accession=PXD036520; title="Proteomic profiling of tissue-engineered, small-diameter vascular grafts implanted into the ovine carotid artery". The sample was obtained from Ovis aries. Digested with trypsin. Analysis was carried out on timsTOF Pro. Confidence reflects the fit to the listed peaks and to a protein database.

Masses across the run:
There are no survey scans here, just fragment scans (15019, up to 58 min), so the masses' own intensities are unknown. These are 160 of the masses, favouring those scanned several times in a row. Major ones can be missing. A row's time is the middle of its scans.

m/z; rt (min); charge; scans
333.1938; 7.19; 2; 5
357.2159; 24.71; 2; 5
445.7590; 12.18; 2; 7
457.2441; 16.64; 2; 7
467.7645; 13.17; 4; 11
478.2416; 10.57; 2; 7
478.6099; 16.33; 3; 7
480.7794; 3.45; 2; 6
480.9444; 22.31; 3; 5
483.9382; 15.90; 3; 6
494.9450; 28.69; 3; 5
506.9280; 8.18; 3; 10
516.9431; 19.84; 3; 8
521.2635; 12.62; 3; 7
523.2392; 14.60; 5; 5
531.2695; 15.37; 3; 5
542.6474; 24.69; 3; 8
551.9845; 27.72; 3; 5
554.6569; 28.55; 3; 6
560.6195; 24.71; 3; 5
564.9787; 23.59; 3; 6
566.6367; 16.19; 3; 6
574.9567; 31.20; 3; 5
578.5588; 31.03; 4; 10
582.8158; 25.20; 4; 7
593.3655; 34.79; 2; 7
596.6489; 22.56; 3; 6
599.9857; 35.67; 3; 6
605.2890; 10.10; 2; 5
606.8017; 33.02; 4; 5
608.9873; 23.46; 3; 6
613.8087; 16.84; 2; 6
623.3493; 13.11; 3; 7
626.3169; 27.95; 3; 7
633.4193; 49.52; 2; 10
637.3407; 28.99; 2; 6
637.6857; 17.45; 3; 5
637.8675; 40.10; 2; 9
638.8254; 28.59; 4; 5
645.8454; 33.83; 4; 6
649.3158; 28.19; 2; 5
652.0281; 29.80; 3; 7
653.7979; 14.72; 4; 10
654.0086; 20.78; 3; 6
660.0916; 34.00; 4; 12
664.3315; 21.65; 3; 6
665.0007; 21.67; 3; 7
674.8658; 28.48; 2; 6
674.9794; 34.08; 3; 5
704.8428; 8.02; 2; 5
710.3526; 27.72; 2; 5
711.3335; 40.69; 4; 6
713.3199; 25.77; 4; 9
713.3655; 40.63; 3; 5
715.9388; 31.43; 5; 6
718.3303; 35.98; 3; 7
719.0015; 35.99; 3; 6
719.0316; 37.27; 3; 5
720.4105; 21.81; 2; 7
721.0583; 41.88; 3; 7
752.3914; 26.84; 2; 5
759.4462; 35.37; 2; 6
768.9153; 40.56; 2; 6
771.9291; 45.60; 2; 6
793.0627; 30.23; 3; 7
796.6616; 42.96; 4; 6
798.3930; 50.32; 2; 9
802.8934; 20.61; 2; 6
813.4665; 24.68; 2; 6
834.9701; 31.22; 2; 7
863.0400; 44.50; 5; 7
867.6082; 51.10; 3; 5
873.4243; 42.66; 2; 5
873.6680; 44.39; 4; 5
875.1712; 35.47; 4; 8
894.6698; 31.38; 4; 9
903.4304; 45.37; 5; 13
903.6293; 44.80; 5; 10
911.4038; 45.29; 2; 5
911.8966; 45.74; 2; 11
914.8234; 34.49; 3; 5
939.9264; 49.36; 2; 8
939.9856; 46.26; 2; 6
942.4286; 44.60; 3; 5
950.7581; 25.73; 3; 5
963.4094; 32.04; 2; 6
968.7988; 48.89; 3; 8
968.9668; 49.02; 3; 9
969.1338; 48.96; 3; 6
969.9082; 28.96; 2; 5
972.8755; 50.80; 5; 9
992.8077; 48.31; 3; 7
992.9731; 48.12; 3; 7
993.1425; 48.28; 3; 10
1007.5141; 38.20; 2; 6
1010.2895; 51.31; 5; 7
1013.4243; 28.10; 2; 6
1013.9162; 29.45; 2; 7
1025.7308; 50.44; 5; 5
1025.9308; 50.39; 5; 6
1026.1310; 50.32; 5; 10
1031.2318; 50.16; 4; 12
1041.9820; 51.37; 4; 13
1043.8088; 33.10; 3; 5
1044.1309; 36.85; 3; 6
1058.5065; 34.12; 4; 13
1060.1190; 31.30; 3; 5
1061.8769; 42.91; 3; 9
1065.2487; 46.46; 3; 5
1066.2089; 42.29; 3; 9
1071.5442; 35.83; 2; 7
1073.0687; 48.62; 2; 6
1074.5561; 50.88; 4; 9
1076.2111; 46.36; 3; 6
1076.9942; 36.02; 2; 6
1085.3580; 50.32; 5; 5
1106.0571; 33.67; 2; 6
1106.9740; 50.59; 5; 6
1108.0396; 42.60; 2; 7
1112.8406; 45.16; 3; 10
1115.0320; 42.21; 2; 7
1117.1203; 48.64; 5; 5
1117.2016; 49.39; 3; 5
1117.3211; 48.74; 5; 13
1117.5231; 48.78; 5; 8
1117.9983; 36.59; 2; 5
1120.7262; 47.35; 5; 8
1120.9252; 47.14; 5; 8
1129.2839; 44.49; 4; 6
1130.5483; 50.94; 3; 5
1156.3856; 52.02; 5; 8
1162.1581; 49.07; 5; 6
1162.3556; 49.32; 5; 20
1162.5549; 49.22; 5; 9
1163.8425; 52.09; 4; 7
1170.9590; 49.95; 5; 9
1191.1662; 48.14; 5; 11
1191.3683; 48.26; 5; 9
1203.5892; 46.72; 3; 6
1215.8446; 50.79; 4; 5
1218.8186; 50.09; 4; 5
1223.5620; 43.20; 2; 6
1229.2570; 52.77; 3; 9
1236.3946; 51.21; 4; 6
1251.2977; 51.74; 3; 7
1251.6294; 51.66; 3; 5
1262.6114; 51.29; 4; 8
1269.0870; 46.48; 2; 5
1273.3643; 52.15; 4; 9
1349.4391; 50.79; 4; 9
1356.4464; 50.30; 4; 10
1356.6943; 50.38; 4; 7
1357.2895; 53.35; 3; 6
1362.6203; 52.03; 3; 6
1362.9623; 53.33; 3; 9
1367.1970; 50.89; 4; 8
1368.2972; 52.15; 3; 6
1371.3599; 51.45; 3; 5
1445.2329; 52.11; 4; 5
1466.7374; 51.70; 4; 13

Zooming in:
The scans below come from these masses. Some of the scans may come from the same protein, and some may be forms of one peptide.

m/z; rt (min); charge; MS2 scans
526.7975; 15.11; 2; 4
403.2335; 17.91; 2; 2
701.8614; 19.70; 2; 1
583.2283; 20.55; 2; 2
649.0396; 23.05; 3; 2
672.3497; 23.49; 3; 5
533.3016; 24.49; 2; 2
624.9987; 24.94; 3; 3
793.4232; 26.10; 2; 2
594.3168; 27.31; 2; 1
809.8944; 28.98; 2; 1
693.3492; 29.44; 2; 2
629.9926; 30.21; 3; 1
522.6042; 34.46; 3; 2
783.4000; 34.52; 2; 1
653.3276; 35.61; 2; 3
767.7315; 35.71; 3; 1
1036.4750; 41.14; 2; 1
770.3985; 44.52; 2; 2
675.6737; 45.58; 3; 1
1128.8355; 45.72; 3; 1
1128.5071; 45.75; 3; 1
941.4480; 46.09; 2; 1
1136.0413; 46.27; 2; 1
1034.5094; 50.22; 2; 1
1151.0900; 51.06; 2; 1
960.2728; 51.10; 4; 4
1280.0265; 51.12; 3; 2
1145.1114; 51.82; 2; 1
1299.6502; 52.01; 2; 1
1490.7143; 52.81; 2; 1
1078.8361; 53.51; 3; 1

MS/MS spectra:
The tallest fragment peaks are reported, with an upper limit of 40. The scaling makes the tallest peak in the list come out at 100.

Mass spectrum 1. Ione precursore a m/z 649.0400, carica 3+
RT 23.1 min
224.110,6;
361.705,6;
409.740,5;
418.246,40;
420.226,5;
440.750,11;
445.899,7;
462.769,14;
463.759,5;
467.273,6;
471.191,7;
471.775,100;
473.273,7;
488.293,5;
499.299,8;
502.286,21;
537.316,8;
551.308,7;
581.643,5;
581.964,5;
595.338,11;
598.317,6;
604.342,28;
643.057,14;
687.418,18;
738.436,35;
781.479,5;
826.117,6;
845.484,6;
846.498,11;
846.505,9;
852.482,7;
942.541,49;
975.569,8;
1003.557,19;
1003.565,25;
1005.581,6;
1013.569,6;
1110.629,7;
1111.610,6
Putative peptide: LQTRPAAPPAPGTGQLTLR
Match confidence: strong
Close rivals: none found
Source protein: Synaptic vesicle membrane protein VAT-1 homolog (JEQ12_002706, A0A6P7EIR5)
Ions assigned: 471.775 = y9++, 942.541 = y9, 418.246 = b8++, 738.436 = b7, 604.342 = y12++, 1003.565 = b10, 502.286 = b10++, 687.418 = y6, 462.769 = y9-H2O++, 595.338 = y12-H2O++, 975.569 = a10, 499.299 = b4, 852.482 = y17++, 1110.629 = y11, 845.484 = y8, 1013.569 = y10, 420.226 = int(PPAPG)

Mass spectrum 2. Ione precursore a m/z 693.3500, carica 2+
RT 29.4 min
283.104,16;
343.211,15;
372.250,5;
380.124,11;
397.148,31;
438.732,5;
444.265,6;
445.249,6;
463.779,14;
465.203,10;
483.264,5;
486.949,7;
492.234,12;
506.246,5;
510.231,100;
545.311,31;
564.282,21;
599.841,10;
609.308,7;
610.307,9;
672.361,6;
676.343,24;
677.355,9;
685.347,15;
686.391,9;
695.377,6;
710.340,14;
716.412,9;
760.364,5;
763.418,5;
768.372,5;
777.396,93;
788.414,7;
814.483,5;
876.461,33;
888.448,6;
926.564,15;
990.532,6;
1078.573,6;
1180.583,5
Putative peptide: [-17.0265]-QGGGNLVTMTTAPR
Match confidence: very strong
Close rivals: none found
Source protein: Amine oxidase (JEQ12_002717, A0A836A0U1)
Ions assigned: 510.231 = b6, 777.396 = y7, 876.461 = y8, 545.311 = y5, 397.148 = b5, 676.343 = y6, 283.104 = b4, 343.211 = y3, 710.340 = b8, 380.124 = b5-NH3, 609.308 = b7, 444.265 = y4, 445.249 = int(LVTM), 760.364 = y7-NH3, 438.732 = y8++

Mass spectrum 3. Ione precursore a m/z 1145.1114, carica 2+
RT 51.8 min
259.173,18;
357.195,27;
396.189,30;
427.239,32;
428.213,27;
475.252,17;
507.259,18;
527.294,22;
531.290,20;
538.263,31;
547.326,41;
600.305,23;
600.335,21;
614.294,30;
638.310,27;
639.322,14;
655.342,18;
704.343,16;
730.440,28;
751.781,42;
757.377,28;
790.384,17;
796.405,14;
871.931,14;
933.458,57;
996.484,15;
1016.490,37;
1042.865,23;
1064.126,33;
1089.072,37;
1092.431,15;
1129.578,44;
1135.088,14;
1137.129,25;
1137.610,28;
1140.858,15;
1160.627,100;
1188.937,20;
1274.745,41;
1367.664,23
Putative peptide: LNQAVEFDVLPAFDALGQLTK
Match confidence: weak
Close rivals: none found
Source protein: 2'-5' oligoadenylate synthase (JEQ12_007341, A0A836CTV0), if the peptide is right
Ions assigned: 1160.627 = y11, 1129.578 = b10, 1016.490 = b9, 730.440 = y7, 428.213 = int(QAVE), 638.310 = b6-NH3, 655.342 = b6, 475.252 = int(FDVL)

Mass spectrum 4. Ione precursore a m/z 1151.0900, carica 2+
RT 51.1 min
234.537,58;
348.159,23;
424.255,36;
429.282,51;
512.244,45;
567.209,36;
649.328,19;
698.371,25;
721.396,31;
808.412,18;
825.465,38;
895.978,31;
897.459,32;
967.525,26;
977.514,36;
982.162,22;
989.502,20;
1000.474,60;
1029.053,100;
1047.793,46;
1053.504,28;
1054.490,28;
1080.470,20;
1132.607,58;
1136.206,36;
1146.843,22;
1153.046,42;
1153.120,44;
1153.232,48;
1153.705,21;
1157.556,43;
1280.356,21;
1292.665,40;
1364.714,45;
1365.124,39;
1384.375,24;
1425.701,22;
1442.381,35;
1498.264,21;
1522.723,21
Putative peptide: [+42.0106]-SDPAVNAQLDGIISDFEALKR
Match confidence: weak
Close rivals: none found
Source protein: Septin 9 (SEPTIN9, A0AC11C0N8), if the peptide is right
Ions assigned: 1029.053 = y19++, 512.244 = b5, 1053.504 = b10

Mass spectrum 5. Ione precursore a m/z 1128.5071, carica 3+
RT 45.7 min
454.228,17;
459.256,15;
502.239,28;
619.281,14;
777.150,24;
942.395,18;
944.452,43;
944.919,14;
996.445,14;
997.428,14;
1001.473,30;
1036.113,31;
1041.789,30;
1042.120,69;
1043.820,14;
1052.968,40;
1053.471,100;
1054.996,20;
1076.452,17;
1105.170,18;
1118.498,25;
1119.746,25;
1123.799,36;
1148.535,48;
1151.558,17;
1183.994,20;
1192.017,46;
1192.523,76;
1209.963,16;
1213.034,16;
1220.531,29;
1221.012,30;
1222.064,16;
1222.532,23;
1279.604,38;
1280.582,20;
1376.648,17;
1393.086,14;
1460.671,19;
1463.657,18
Putative peptide: LFPAGLDQTDMHGDSEYNIMFGPDIC[+57.0215]GPGTK
Match confidence: strong
Close rivals: none found
Source protein: Calreticulin (JEQ12_016251, A0A6P7E595)
Ions assigned: 1192.523 = b21++ iso1, 1042.120 = y29+++ iso1, 1148.535 = y11, 1192.017 = b21++, 944.452 = y9, 1052.968 = b19++, 1279.604 = y12, 1041.789 = y29+++, 1221.012 = y22++, 1001.473 = y10, 1220.531 = b22++, 1118.498 = b20++, 454.228 = int(PAGLD), 459.256 = y5, 996.445 = b18++, 1393.086 = y25++, 619.281 = y6

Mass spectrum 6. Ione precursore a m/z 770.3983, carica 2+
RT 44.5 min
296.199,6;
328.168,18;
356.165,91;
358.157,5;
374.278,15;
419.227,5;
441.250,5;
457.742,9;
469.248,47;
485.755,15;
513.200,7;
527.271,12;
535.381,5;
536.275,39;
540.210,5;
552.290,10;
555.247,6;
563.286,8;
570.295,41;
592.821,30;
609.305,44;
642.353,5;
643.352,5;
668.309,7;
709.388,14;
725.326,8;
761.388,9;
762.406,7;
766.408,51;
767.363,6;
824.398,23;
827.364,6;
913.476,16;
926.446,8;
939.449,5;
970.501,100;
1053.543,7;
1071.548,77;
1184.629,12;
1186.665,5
Putative peptide: C[+39.9949]LVLTGFGGYDKVK
Match confidence: moderate
Close rivals: none found
Source protein: Synaptic vesicle membrane protein VAT-1 homolog (JEQ12_002706, A0A6P7EIR5), if the peptide is right
Ions assigned: 970.501 = y9, 356.165 = b3, 1071.548 = y10, 766.408 = y7, 469.248 = b4, 609.305 = b6-H2O, 570.295 = b5, 536.275 = y10++, 592.821 = y11++, 328.168 = a3, 913.476 = y8, 374.278 = y3, 485.755 = y9++, 709.388 = y6, 527.271 = y10-H2O++, 1184.629 = y11, 552.290 = b5-H2O, 761.388 = precursor-H2O++, 1053.543 = y10-H2O, 419.227 = int(LTGF), 441.250 = a4, 642.353 = y12++

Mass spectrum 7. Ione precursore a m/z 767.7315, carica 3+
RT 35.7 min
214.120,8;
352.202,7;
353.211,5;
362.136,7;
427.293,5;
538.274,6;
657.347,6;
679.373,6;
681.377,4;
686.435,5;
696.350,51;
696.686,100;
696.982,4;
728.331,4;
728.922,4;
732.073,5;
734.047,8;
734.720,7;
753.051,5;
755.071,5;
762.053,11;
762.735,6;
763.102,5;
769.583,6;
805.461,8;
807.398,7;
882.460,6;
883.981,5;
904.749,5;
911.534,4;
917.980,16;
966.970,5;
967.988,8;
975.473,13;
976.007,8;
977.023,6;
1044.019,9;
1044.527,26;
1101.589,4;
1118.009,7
Putative peptide: TLHDAFC[+57.0215]VFEQNQGLPLRR
Match confidence: strong
Close rivals: none found
Source protein: Amine oxidase (JEQ12_002717, A0A836A0U1)
Ions assigned: 696.686 = y17+++ iso1, 696.350 = y17+++, 917.980 = y15++, 762.053 = precursor-NH3+++, 1044.019 = y17++, 734.047 = y18+++, 352.202 = b3, 882.460 = y14++, 679.373 = y11++, 966.970 = y16-NH3++

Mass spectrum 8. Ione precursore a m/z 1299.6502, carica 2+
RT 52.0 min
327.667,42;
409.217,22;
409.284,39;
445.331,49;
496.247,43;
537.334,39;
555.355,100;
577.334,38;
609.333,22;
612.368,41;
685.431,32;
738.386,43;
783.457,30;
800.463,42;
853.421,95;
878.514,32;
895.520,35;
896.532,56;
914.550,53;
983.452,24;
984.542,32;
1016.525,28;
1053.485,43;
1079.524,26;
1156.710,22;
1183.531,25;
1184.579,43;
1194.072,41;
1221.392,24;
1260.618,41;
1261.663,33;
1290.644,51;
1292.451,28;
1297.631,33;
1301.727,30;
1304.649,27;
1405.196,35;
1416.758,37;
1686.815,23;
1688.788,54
Putative peptide: VLTQIGTSIQDFIEAEDELSSFR
Match confidence: strong
Close rivals: none found
Source protein: Periostin (POSTN, A0AC11AXU1)
Ions assigned: 555.355 = b5, 853.421 = y7, 1290.644 = precursor-H2O++, 496.247 = y4, 738.386 = y6, 1053.485 = y9, 1184.579 = y21-H2O++, 800.463 = b8, 612.368 = b6, 537.334 = b5-H2O, 1416.758 = b13, 895.520 = b9-H2O, 409.217 = y3, 609.333 = y5

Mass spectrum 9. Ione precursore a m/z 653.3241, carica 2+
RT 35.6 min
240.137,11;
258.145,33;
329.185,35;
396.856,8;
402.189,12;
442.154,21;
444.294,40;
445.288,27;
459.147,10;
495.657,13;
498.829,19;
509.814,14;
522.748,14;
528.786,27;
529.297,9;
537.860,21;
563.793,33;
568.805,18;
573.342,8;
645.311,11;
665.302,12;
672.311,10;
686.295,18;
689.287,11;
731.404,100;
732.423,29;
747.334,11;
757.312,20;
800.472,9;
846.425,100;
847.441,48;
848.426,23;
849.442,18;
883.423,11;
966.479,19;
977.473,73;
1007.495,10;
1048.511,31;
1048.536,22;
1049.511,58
Putative peptide: unassigned

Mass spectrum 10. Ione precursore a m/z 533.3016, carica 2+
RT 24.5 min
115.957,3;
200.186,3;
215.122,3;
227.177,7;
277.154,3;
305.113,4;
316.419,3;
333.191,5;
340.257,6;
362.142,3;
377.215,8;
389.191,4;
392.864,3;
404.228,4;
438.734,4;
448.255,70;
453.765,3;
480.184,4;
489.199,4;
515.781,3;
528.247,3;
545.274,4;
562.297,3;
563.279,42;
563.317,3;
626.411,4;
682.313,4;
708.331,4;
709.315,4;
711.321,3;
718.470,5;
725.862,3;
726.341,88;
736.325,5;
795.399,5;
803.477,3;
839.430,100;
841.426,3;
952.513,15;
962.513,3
Putative peptide: LILHPESEK
Match confidence: moderate
Close rivals: none found
Source protein: Uncharacterized protein (NCR3LG1, A0AC11B0E8), if the peptide is right
Ions assigned: 839.430 = y7, 726.341 = y6, 952.513 = y8, 227.177 = b2, 340.257 = b3, 708.331 = y6-H2O, 709.315 = y6-NH3

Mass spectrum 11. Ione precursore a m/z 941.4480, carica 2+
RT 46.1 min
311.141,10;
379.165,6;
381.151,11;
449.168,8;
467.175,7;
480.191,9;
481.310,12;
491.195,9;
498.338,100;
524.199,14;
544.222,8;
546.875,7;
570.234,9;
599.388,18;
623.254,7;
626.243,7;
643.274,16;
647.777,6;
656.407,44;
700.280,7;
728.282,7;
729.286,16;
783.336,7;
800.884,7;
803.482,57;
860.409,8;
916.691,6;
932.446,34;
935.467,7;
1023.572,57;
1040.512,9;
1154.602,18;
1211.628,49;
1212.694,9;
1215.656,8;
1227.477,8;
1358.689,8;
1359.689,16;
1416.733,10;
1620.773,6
Putative peptide: YTDSGFGMGYFGTPLIR
Match confidence: very strong
Close rivals: none found
Source protein: a variant or close relative of Amine oxidase (JEQ12_002717, A0A836A0U1)
Ions assigned: 498.338 = y4, 1023.572 = y9, 803.482 = y7, 1211.628 = y11, 656.407 = y6, 932.446 = precursor-H2O++, 599.388 = y5, 1154.602 = y10, 524.199 = b5, 481.310 = y4-NH3, 311.141 = int(YF), 1358.689 = y12, 449.168 = b4-H2O, 467.175 = b4, 800.884 = y15-NH3++, 728.282 = b7

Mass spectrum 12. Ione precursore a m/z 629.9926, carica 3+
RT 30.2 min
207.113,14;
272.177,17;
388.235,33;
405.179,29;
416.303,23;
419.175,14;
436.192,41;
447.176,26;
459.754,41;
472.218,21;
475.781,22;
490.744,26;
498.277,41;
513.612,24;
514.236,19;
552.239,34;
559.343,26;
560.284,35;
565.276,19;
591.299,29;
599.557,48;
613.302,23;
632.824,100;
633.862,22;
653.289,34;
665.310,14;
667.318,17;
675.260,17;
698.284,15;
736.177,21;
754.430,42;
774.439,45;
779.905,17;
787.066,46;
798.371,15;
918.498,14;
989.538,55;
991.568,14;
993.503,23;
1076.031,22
Putative peptide: YAPSGFYIASGDVSGKLR
Match confidence: weak
Close rivals: none found
Source protein: WD repeat domain 1 (WDR1, A0AC11ASA1), if the peptide is right
Ions assigned: 989.538 = y10, 774.439 = y7, 459.754 = y9++, 416.303 = y3, 207.113 = a2, 918.498 = y9

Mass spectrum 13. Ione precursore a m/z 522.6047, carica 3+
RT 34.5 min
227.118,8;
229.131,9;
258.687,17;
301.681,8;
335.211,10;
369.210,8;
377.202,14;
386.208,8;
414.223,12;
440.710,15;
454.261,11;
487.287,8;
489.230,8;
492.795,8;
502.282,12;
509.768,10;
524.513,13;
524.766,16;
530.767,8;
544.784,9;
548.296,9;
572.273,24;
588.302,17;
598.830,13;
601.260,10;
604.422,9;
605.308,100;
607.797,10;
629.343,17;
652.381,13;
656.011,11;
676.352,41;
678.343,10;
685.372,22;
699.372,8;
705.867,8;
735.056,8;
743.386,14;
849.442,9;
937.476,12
Putative peptide: VKAC[+57.0215]GLNFADLMAR
Match confidence: strong
Close rivals: none found
Source protein: Synaptic vesicle membrane protein VAT-1 homolog (JEQ12_002706, A0A6P7EIR5)
Ions assigned: 605.308 = y5, 676.352 = y6, 629.343 = b6, 743.386 = b7, 377.202 = y3, 229.131 = y2-NH3

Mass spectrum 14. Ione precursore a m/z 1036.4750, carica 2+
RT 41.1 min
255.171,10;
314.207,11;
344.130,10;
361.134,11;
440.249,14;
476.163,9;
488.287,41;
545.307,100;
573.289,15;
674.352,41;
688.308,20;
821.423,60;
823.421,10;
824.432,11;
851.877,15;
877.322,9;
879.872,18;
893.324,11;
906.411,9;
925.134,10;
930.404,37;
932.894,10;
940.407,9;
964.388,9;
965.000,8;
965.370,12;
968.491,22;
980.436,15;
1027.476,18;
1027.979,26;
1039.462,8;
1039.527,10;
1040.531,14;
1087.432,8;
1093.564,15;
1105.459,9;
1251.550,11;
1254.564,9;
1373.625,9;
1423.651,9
Putative peptide: LVTGSDDNC[+57.0215]AAFFEGPPFK
Match confidence: very strong
Close rivals: none found
Source protein: WD repeat domain 1 (WDR1, A0AC11ASA1)
Ions assigned: 545.307 = y5, 821.423 = y7, 674.352 = y6, 488.287 = y4, 930.404 = y17++, 1027.979 = precursor-NH3++, 968.491 = y8, 688.308 = b7, 1027.476 = precursor-H2O++, 879.872 = y16++, 573.289 = b6, 440.249 = b5-H2O, 1251.550 = b12, 314.207 = b3, 361.134 = int(TGSD), 1039.527 = y9, 1087.432 = b11-NH3

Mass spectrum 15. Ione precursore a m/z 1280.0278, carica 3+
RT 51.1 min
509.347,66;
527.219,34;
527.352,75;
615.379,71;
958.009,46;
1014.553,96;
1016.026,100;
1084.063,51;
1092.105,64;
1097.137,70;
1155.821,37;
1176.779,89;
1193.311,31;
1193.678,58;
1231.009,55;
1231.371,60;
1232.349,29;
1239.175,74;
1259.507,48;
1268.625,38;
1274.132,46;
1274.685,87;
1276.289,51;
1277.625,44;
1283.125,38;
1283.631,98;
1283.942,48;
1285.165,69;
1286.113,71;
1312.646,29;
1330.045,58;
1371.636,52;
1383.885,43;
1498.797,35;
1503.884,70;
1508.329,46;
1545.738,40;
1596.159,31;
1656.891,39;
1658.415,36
Putative peptide: AKLTISPDYAYGATGHPGIIPPNATLIFDVELLKLE
Match confidence: weak
Close rivals: none found
Source protein: peptidylprolyl isomerase (JEQ12_004494, A0A835ZVY6), if the peptide is right
Ions assigned: 527.352 = b5, 1503.884 = y13, 509.347 = b5-H2O, 1193.678 = y22++

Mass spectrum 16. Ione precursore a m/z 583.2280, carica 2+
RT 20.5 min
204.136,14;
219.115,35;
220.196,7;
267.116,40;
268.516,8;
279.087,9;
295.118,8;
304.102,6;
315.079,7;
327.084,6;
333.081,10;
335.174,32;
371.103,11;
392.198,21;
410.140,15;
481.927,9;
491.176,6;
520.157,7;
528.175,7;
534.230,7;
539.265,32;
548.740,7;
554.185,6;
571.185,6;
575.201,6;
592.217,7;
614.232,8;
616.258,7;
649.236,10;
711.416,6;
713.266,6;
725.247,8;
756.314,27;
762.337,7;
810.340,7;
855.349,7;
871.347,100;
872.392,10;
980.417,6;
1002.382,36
Putative peptide: YMDGC[+57.0215]FGMGK
Match confidence: very strong
Close rivals: none found
Source protein: Amine oxidase (JEQ12_002717, A0A836A0U1)
Ions assigned: 871.347 = y8, 267.116 = a2, 1002.382 = y9, 335.174 = y3, 539.265 = y5, 756.314 = y7, 392.198 = y4, 410.140 = b3, 204.136 = y2

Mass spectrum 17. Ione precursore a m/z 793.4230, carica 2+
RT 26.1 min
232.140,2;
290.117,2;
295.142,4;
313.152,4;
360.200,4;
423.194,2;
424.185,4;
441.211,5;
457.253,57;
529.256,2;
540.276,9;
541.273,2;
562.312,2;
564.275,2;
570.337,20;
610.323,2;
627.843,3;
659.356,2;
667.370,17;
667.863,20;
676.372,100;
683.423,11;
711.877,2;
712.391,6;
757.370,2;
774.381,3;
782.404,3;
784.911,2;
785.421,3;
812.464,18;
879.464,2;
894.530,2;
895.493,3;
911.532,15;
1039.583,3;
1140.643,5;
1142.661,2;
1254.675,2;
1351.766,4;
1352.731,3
Putative peptide: YAPNTQVEILPQGR
Match confidence: very strong
Close rivals: none found
Source protein: Capping actin protein, gelsolin like (CAPG, A0AC11ECV7)
Ions assigned: 676.372 = y12++, 457.253 = y4, 667.863 = y12-NH3++, 570.337 = y5, 812.464 = y7, 667.370 = y12-H2O++, 911.532 = y8, 683.423 = y6, 540.276 = int(PNTQV), 1140.643 = y10, 441.211 = int(PNTQ), 295.142 = int(PNT-H2O), 360.200 = y3, 313.152 = int(PNT), 774.381 = b7, 1039.583 = y9, 627.843 = y11++, 784.911 = precursor-NH3++, 1254.675 = y11, 562.312 = y10-NH3++, 232.140 = y2

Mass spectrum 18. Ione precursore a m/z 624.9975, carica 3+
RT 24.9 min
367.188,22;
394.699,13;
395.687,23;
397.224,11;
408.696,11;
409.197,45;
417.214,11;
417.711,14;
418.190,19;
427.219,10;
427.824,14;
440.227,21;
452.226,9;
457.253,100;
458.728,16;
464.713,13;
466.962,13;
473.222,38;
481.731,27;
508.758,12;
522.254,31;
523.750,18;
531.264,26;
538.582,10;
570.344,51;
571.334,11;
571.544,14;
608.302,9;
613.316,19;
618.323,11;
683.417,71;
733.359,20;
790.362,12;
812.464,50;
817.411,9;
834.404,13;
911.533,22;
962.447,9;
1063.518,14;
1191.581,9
Against scan 17, this peptide measures about 287.14 Da heavier. The peaks in common include scan 17's y4, y5, y6, y7 and y8.
Putative peptide: MRYAPNTQVEILPQGR
Match confidence: very strong
Close rivals: none found
Source protein: Capping actin protein, gelsolin like (CAPG, A0AC11ECV7)
Ions assigned: 457.253 = y4, 683.417 = y6, 570.344 = y5, 812.464 = y7, 473.222 = b8-NH3++, 522.254 = b4, 481.731 = b8++, 531.264 = b9++, 911.533 = y8, 440.227 = y4-NH3, 733.359 = b6, 834.404 = b7, 408.696 = b7-H2O++, 962.447 = b8

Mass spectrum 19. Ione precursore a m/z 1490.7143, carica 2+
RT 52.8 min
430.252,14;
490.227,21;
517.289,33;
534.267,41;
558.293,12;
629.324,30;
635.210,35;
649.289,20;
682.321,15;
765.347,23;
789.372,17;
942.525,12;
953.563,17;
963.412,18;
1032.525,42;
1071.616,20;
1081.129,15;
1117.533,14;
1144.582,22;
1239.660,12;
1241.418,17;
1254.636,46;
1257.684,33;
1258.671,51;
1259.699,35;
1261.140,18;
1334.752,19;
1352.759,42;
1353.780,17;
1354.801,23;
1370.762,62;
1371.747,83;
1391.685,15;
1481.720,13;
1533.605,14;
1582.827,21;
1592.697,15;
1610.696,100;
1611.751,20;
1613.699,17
Putative peptide: LADSSPFALELLIPDDC[+57.0215]FVLDN[+0.9840]GLC[+57.0215]GK
Match confidence: moderate
Close rivals: none found
Source protein: Capping actin protein, gelsolin like (CAPG, A0AC11ECV7), if the peptide is right
Ions assigned: 1610.696 = y14, 1370.762 = b13, 1352.759 = b13-H2O, 534.267 = y5, 635.210 = int(PDDC[+57.0215]F), 1257.684 = b12, 1144.582 = b11, 1582.827 = b15, 649.289 = y6, 789.372 = b8, 1592.697 = y14-H2O, 1481.720 = precursor-H2O++, 1239.660 = b12-H2O, 558.293 = int(PFALE)

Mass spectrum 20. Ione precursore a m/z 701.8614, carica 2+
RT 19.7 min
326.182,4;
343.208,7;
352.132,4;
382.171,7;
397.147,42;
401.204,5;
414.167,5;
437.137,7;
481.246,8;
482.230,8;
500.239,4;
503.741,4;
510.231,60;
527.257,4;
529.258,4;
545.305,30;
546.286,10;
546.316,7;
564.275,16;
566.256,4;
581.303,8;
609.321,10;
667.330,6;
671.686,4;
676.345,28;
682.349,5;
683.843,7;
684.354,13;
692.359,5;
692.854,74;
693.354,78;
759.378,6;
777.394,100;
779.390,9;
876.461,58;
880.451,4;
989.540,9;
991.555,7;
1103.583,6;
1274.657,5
Relative to scan 2, this peptide measures about 17.02 Da heavier. The peaks in common include scan 2's y3, y5, y6, y7 and y8. Moved by the same mass: scan 2's b5 to 414.167, b6 to 527.257.
Putative peptide: QGGGNLVTMTTAPR
Match confidence: very strong
Close rivals: none found
Source protein: Amine oxidase (JEQ12_002717, A0A836A0U1)
Ions assigned: 777.394 = y7, 693.354 = precursor-NH3++, 692.854 = precursor-H2O++, 510.231 = b6-NH3, 876.461 = y8, 397.147 = b5-NH3, 545.305 = y5, 676.345 = y6, 609.321 = y12++, 989.540 = y9, 343.208 = y3, 759.378 = y7-H2O, 1103.583 = y10, 414.167 = b5, 1274.657 = y13, 527.257 = b6, 326.182 = y3-NH3

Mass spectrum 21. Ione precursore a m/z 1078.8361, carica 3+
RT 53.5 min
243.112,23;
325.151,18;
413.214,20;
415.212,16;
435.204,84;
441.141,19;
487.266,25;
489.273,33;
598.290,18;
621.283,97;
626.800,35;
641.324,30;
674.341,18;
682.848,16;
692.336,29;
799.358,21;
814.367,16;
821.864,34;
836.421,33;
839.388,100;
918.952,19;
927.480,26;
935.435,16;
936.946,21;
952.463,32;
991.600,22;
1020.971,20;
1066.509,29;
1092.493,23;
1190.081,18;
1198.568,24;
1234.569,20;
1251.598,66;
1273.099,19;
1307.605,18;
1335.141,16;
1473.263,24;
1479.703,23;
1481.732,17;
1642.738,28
Putative peptide: VLSWDSFNTGDC[+57.0215]FILDLGQNIFAWC[+57.0215]GAK
Match confidence: strong
Close rivals: none found
Source protein: Capping actin protein, gelsolin like (CAPG, A0AC11ECV7)
Ions assigned: 839.388 = y7, 621.283 = y5, 435.204 = y4, 1251.598 = y11, 489.273 = int(FILD), 952.463 = y8, 1066.509 = y9, 1642.738 = b14, 1479.703 = y13, 243.112 = int(QN), 413.214 = int(LGQN), 1234.569 = y11-NH3, 674.341 = y12-NH3++, 682.848 = y12++, 935.435 = y8-NH3

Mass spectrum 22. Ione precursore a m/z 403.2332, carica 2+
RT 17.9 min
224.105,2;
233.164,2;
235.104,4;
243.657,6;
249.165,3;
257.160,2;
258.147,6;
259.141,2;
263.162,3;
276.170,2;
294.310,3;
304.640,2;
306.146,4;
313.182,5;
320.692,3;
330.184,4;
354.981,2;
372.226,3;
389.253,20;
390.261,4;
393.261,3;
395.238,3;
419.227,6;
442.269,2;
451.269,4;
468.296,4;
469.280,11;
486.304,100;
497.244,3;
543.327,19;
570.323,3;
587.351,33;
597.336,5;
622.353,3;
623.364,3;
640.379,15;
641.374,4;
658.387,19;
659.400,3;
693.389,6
Putative peptide: FATPLTR
Match confidence: very strong
Close rivals: none found
Source protein: Amine oxidase (JEQ12_002717, A0A836A0U1)
Ions assigned: 486.304 = y4, 587.351 = y5, 389.253 = y3, 658.387 = y6, 640.379 = y6-H2O, 469.280 = y4-NH3, 243.657 = y4++, 468.296 = y4-H2O, 641.374 = y6-NH3, 372.226 = y3-NH3, 570.323 = y5-NH3, 320.692 = y6-H2O++, 259.141 = y2-NH3, 276.170 = y2

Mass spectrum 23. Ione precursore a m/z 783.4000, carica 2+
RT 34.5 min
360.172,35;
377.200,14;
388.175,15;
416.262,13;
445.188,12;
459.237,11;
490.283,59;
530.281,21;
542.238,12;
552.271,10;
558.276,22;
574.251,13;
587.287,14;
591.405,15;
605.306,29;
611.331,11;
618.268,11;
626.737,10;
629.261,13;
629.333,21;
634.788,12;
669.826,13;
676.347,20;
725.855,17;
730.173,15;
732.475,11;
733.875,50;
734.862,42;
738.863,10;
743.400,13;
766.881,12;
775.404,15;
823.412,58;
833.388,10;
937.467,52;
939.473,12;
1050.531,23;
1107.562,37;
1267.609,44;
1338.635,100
The same neutral mass as scan 13, in a different charge state and at about the same time. The peaks in common include that scan's b6, b7, y3, y5 and y6.
Putative peptide: VKAC[+57.0215]GLNFADLMAR
Match confidence: very strong
Close rivals: none found
Source protein: Synaptic vesicle membrane protein VAT-1 homolog (JEQ12_002706, A0A6P7EIR5)
Ions assigned: 1338.635 = y12, 490.283 = y4, 823.412 = y7, 937.467 = y8, 733.875 = y13++, 1267.609 = y11, 1107.562 = y10, 360.172 = y3-NH3, 605.306 = y5, 1050.531 = y9, 629.333 = b6, 676.347 = y6, 377.200 = y3, 587.287 = y5-H2O, 743.400 = b7, 669.826 = y12++, 445.188 = int(C[+57.0215]GLN), 459.237 = b4, 611.331 = b6-H2O

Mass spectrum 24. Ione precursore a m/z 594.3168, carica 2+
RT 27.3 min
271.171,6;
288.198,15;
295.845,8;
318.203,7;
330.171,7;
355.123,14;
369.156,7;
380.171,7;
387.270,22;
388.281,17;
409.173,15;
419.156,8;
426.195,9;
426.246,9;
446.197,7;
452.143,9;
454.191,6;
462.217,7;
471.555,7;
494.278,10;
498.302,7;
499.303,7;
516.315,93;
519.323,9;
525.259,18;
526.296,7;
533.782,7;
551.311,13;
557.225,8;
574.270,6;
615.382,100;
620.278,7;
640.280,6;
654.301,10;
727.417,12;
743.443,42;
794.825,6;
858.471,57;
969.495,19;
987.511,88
Putative peptide: SLEDQVEVLR
Match confidence: very strong
Close rivals: none found
Source protein: PRKCSH beta subunit of glucosidase II (PRKCSH, A0AC11D1A6)
Ions assigned: 615.382 = y5, 516.315 = y4, 987.511 = y8, 858.471 = y7, 743.443 = y6, 387.270 = y3, 969.495 = y8-H2O, 288.198 = y2, 654.301 = b6-H2O, 330.171 = b3, 498.302 = y4-H2O

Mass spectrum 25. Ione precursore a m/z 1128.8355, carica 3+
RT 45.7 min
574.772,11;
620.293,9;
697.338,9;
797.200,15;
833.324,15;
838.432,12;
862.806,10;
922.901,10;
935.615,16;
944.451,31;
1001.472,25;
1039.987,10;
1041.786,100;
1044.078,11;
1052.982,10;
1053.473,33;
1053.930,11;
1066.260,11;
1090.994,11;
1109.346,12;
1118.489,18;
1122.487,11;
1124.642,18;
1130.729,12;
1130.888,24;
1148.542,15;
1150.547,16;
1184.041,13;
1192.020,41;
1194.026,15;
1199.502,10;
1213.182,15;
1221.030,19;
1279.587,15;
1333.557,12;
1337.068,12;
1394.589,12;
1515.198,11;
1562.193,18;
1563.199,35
Putative peptide: LFPAGLDQTDMHGDSEYNIMFGPDIC[+57.0215]GPGTK at M+1
Match confidence: weak
Close rivals: LFPAGLDQTDMHGDSEYN[+0.9840]IMFGPDIC[+57.0215]GPGTK - very weak
Source protein: Calreticulin (JEQ12_016251, A0A6P7E595), if the peptide is right
Ions assigned for the leading candidate: 1041.786 = y29+++, 1192.020 = b21++, 944.451 = y9, 1001.472 = y10, 1221.030 = y22++, 1118.489 = b20++, 1562.193 = y29++, 1148.542 = y11, 1279.587 = y12, 574.772 = y11++, 1122.487 = precursor-H2O+++, 1052.982 = b19++

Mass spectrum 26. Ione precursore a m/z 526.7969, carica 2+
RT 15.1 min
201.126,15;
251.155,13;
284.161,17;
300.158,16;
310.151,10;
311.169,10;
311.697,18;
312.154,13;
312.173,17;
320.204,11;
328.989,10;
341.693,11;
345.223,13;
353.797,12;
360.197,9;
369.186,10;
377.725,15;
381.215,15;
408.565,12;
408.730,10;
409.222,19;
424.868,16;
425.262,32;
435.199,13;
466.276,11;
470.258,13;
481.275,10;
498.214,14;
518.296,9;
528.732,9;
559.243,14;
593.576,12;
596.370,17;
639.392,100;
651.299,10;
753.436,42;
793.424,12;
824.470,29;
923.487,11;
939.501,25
Putative peptide: LDANLTIHR
Match confidence: very strong
Close rivals: none found
Source protein: von Willebrand factor A domain containing 5A (VWA5A, A0AC11DPM3)
Ions assigned: 639.392 = y5, 753.436 = y6, 425.262 = y3, 824.470 = y7, 939.501 = y8, 312.173 = y2, 300.158 = b3, 201.126 = a2, 470.258 = y8++, 320.204 = y5++

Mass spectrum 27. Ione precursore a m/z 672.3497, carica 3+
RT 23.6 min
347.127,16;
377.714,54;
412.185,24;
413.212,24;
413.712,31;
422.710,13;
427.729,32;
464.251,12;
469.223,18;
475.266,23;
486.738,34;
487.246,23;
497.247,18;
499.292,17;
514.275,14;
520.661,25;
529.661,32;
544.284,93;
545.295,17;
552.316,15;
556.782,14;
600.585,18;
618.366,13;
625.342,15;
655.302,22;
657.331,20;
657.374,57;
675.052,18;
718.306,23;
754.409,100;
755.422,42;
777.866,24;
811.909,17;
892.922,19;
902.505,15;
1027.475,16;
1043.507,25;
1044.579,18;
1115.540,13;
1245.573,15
Putative peptide: KQLETEDQAAFPLGGASPR
Match confidence: strong
Close rivals: none found
Source protein: Amine oxidase (JEQ12_002717, A0A836A0U1)
Ions assigned: 754.409 = y8, 544.284 = y6, 657.374 = y7, 377.714 = y8++, 486.738 = b8++, 1043.507 = b9, 413.212 = y4-NH3, 499.292 = b4, 422.710 = b7++

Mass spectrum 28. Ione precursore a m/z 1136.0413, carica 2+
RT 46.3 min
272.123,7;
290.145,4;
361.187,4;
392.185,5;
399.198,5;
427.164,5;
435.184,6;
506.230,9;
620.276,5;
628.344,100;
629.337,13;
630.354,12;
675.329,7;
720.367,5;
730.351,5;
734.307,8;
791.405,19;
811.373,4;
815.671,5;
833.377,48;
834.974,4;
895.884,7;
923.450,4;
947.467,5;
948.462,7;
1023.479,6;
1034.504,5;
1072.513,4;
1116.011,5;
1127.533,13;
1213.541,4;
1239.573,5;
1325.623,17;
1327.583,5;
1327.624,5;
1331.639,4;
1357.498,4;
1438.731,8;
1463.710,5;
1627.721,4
Putative peptide: unidentified

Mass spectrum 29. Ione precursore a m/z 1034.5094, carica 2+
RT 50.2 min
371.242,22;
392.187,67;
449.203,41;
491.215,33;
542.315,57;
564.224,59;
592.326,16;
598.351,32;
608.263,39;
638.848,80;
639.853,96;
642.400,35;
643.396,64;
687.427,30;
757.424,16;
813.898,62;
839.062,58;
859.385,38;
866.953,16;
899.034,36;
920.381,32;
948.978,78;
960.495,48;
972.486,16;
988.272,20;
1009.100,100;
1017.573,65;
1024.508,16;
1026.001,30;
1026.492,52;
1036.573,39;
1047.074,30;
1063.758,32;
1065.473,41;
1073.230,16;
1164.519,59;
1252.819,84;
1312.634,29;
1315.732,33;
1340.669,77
Putative peptide: [+43.0058]-EYLDIDQMIFDRELPK
Match confidence: strong
Close rivals: none found
Source protein: Amine oxidase (JEQ12_002717, A0A836A0U1)
Ions assigned: 638.848 = y10++, 1017.573 = y8, 564.224 = b4, 1164.519 = b9, 449.203 = b3, 642.400 = y5, 1026.001 = precursor-NH3++, 757.424 = y6, 866.953 = y14++

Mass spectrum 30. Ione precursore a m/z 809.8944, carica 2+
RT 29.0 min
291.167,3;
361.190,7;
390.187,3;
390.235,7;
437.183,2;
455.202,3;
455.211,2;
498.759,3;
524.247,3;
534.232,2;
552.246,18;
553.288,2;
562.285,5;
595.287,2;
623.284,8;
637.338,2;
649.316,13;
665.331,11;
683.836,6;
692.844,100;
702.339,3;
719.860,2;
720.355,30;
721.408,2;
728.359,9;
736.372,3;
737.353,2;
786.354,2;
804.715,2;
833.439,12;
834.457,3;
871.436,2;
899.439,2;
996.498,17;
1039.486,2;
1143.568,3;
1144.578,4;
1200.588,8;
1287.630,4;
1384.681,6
Putative peptide: YAPSGFYIASGDVSGK
Match confidence: very strong
Close rivals: none found
Source protein: WD repeat domain 1 (WDR1, A0AC11ASA1)
Ions assigned: 692.844 = y14++, 720.355 = y8, 552.246 = int(PSGFY), 996.498 = y10, 649.316 = y7, 833.439 = y9, 665.331 = int(PSGFYI), 728.359 = y15++, 623.284 = b6, 1200.588 = y12, 390.235 = y4, 1384.681 = y14, 683.836 = y14-H2O++, 562.285 = y6, 1287.630 = y13, 1144.578 = y11 iso1, 291.167 = y3, 1143.568 = y11, 498.759 = y10++, 702.339 = y8-H2O, 871.436 = a8, 1039.486 = b10-H2O, 786.354 = b7, 899.439 = b8, 595.287 = a6

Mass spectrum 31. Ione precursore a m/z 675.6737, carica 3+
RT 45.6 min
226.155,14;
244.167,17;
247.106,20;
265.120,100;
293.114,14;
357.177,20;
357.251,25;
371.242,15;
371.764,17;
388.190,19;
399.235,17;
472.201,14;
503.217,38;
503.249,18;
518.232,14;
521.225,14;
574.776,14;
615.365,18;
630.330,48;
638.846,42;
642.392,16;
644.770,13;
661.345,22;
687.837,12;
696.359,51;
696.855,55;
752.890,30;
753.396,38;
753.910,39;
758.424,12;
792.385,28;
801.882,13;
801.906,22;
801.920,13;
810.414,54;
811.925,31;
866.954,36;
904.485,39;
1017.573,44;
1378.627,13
Against scan 29, this peptide measures about 43.00 Da lighter. Recurring here: scan 29's y5, y8, y10++ and y14++. Moved by the same mass: scan 29's b4 to 521.225.
Putative peptide: EYLDIDQMIFDRELPK
Match confidence: very strong
Close rivals: none found
Source protein: Amine oxidase (JEQ12_002717, A0A836A0U1)
Ions assigned: 265.120 = a2, 696.855 = y11++ iso1, 810.414 = y13++, 696.359 = y11++, 630.330 = y10-NH3++, 1017.573 = y8, 638.846 = y10++, 904.485 = y7, 753.396 = y12++ iso1, 503.217 = b4-H2O, 866.954 = y14++, 752.890 = y12++, 357.251 = y3, 801.906 = y13-NH3++, 357.177 = int(IDQ), 388.190 = b3-H2O, 244.167 = y2, 399.235 = int(REL), 642.392 = y5, 226.155 = y2-H2O, 293.114 = b2, 521.225 = b4, 687.837 = y11-NH3++

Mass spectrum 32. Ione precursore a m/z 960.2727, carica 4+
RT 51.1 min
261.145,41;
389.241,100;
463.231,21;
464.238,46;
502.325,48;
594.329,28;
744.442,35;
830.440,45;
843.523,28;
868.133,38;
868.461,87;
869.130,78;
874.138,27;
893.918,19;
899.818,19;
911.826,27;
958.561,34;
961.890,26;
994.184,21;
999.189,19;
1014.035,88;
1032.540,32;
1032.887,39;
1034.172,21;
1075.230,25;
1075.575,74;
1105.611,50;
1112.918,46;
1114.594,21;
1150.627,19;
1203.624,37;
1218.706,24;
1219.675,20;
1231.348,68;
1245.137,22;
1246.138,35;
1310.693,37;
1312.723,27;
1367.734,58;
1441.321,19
Putative peptide: AKLTISPDYAYGATGHPGIIPPNATLIFDVELLKLE
Match confidence: strong
Close rivals: none found
Source protein: peptidylprolyl isomerase (JEQ12_004494, A0A835ZVY6)
Ions assigned: 389.241 = y3, 1014.035 = b20++, 1075.575 = y30+++, 1105.611 = y9, 502.325 = y4, 1112.918 = b32+++, 261.145 = y2, 1203.624 = b24++, 1310.693 = b26++, 744.442 = y6, 958.561 = y8, 594.329 = int(PPNATL), 843.523 = y7, 911.826 = b27+++, 874.138 = b26+++, 1075.230 = b31+++, 1218.706 = y10, 1245.137 = b25-H2O++, 999.189 = b29+++, 1150.627 = b33+++

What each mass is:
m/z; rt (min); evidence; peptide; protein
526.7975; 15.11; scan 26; LDANLTIHR; VWA5A
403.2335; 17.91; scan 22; FATPLTR; Amine oxidase (A0A836A0U1)
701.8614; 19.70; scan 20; QGGGNLVTMTTAPR; Amine oxidase (A0A836A0U1)
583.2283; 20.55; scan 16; YMDGC[+57.0215]FGMGK; Amine oxidase (A0A836A0U1)
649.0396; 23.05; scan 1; LQTRPAAPPAPGTGQLTLR; Synaptic vesicle membrane protein VAT-1 homolog (A0A6P7EIR5)
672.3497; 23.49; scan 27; KQLETEDQAAFPLGGASPR; Amine oxidase (A0A836A0U1)
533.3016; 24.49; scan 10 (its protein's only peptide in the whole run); LILHPESEK (uncertain); NCR3LG1, if the peptide is right (rests on one peptide)
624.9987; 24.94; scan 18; MRYAPNTQVEILPQGR; CAPG
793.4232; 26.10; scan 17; YAPNTQVEILPQGR; CAPG
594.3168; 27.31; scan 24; SLEDQVEVLR; PRKCSH
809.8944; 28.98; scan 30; YAPSGFYIASGDVSGK; WDR1
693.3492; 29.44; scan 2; [-17.0265]-QGGGNLVTMTTAPR; Amine oxidase (A0A836A0U1)
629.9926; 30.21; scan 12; YAPSGFYIASGDVSGKLR (uncertain); WDR1, if the peptide is right
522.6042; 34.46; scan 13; VKAC[+57.0215]GLNFADLMAR; Synaptic vesicle membrane protein VAT-1 homolog (A0A6P7EIR5)
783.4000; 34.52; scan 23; VKAC[+57.0215]GLNFADLMAR; Synaptic vesicle membrane protein VAT-1 homolog (A0A6P7EIR5)
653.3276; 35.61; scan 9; not assigned; -
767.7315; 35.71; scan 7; TLHDAFC[+57.0215]VFEQNQGLPLRR; Amine oxidase (A0A836A0U1)
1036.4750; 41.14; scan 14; LVTGSDDNC[+57.0215]AAFFEGPPFK; WDR1
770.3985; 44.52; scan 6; C[+39.9949]LVLTGFGGYDKVK (uncertain); Synaptic vesicle membrane protein VAT-1 homolog (A0A6P7EIR5), if the peptide is right
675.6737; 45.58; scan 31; EYLDIDQMIFDRELPK; Amine oxidase (A0A836A0U1)
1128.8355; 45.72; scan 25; LFPAGLDQTDMHGDSEYNIMFGPDIC[+57.0215]GPGTK at M+1 (uncertain); Calreticulin (A0A6P7E595), if the peptide is right
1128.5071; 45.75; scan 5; LFPAGLDQTDMHGDSEYNIMFGPDIC[+57.0215]GPGTK; Calreticulin (A0A6P7E595)
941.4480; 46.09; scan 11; YTDSGFGMGYFGTPLIR; a variant or close relative of Amine oxidase (A0A836A0U1)
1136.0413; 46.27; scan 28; not assigned; -
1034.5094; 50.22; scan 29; [+43.0058]-EYLDIDQMIFDRELPK; Amine oxidase (A0A836A0U1)
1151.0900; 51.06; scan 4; [+42.0106]-SDPAVNAQLDGIISDFEALKR (uncertain); SEPTIN9, if the peptide is right
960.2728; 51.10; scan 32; AKLTISPDYAYGATGHPGIIPPNATLIFDVELLKLE; peptidylprolyl isomerase (A0A835ZVY6)
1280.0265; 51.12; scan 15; AKLTISPDYAYGATGHPGIIPPNATLIFDVELLKLE (uncertain); peptidylprolyl isomerase (A0A835ZVY6), if the peptide is right
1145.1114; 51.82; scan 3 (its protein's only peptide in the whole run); LNQAVEFDVLPAFDALGQLTK (uncertain); 2'-5' oligoadenylate synthase (A0A836CTV0), if the peptide is right (rests on one peptide)
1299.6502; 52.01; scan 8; VLTQIGTSIQDFIEAEDELSSFR; POSTN
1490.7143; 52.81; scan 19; LADSSPFALELLIPDDC[+57.0215]FVLDN[+0.9840]GLC[+57.0215]GK (uncertain); CAPG, if the peptide is right
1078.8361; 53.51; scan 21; VLSWDSFNTGDC[+57.0215]FILDLGQNIFAWC[+57.0215]GAK; CAPG

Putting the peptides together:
- Scans 1, 13 and 23: 2 peptides of Synaptic vesicle membrane protein VAT-1 homolog (JEQ12_002706, A0A6P7EIR5). These scans cover residues 73-105 of its 402 residues. Scan 6 may belong here too.
- Scans 2, 7, 11, 16, 20, 22, 27, 29 and 31: 7 peptides of Amine oxidase (JEQ12_002717, A0A836A0U1) or of its close relatives.
- Scans 14 and 30: 2 peptides of WD repeat domain 1 (WDR1, A0AC11ASA1). These scans cover residues 66-81 and 162-180 of its 610 residues. Scan 12 may belong here too.
- Scans 17, 18 and 21: 3 peptides of Capping actin protein, gelsolin like (CAPG, A0AC11ECV7). These scans cover residues 200-227 and 366-381 of its 394 residues. Scan 19 may belong here too.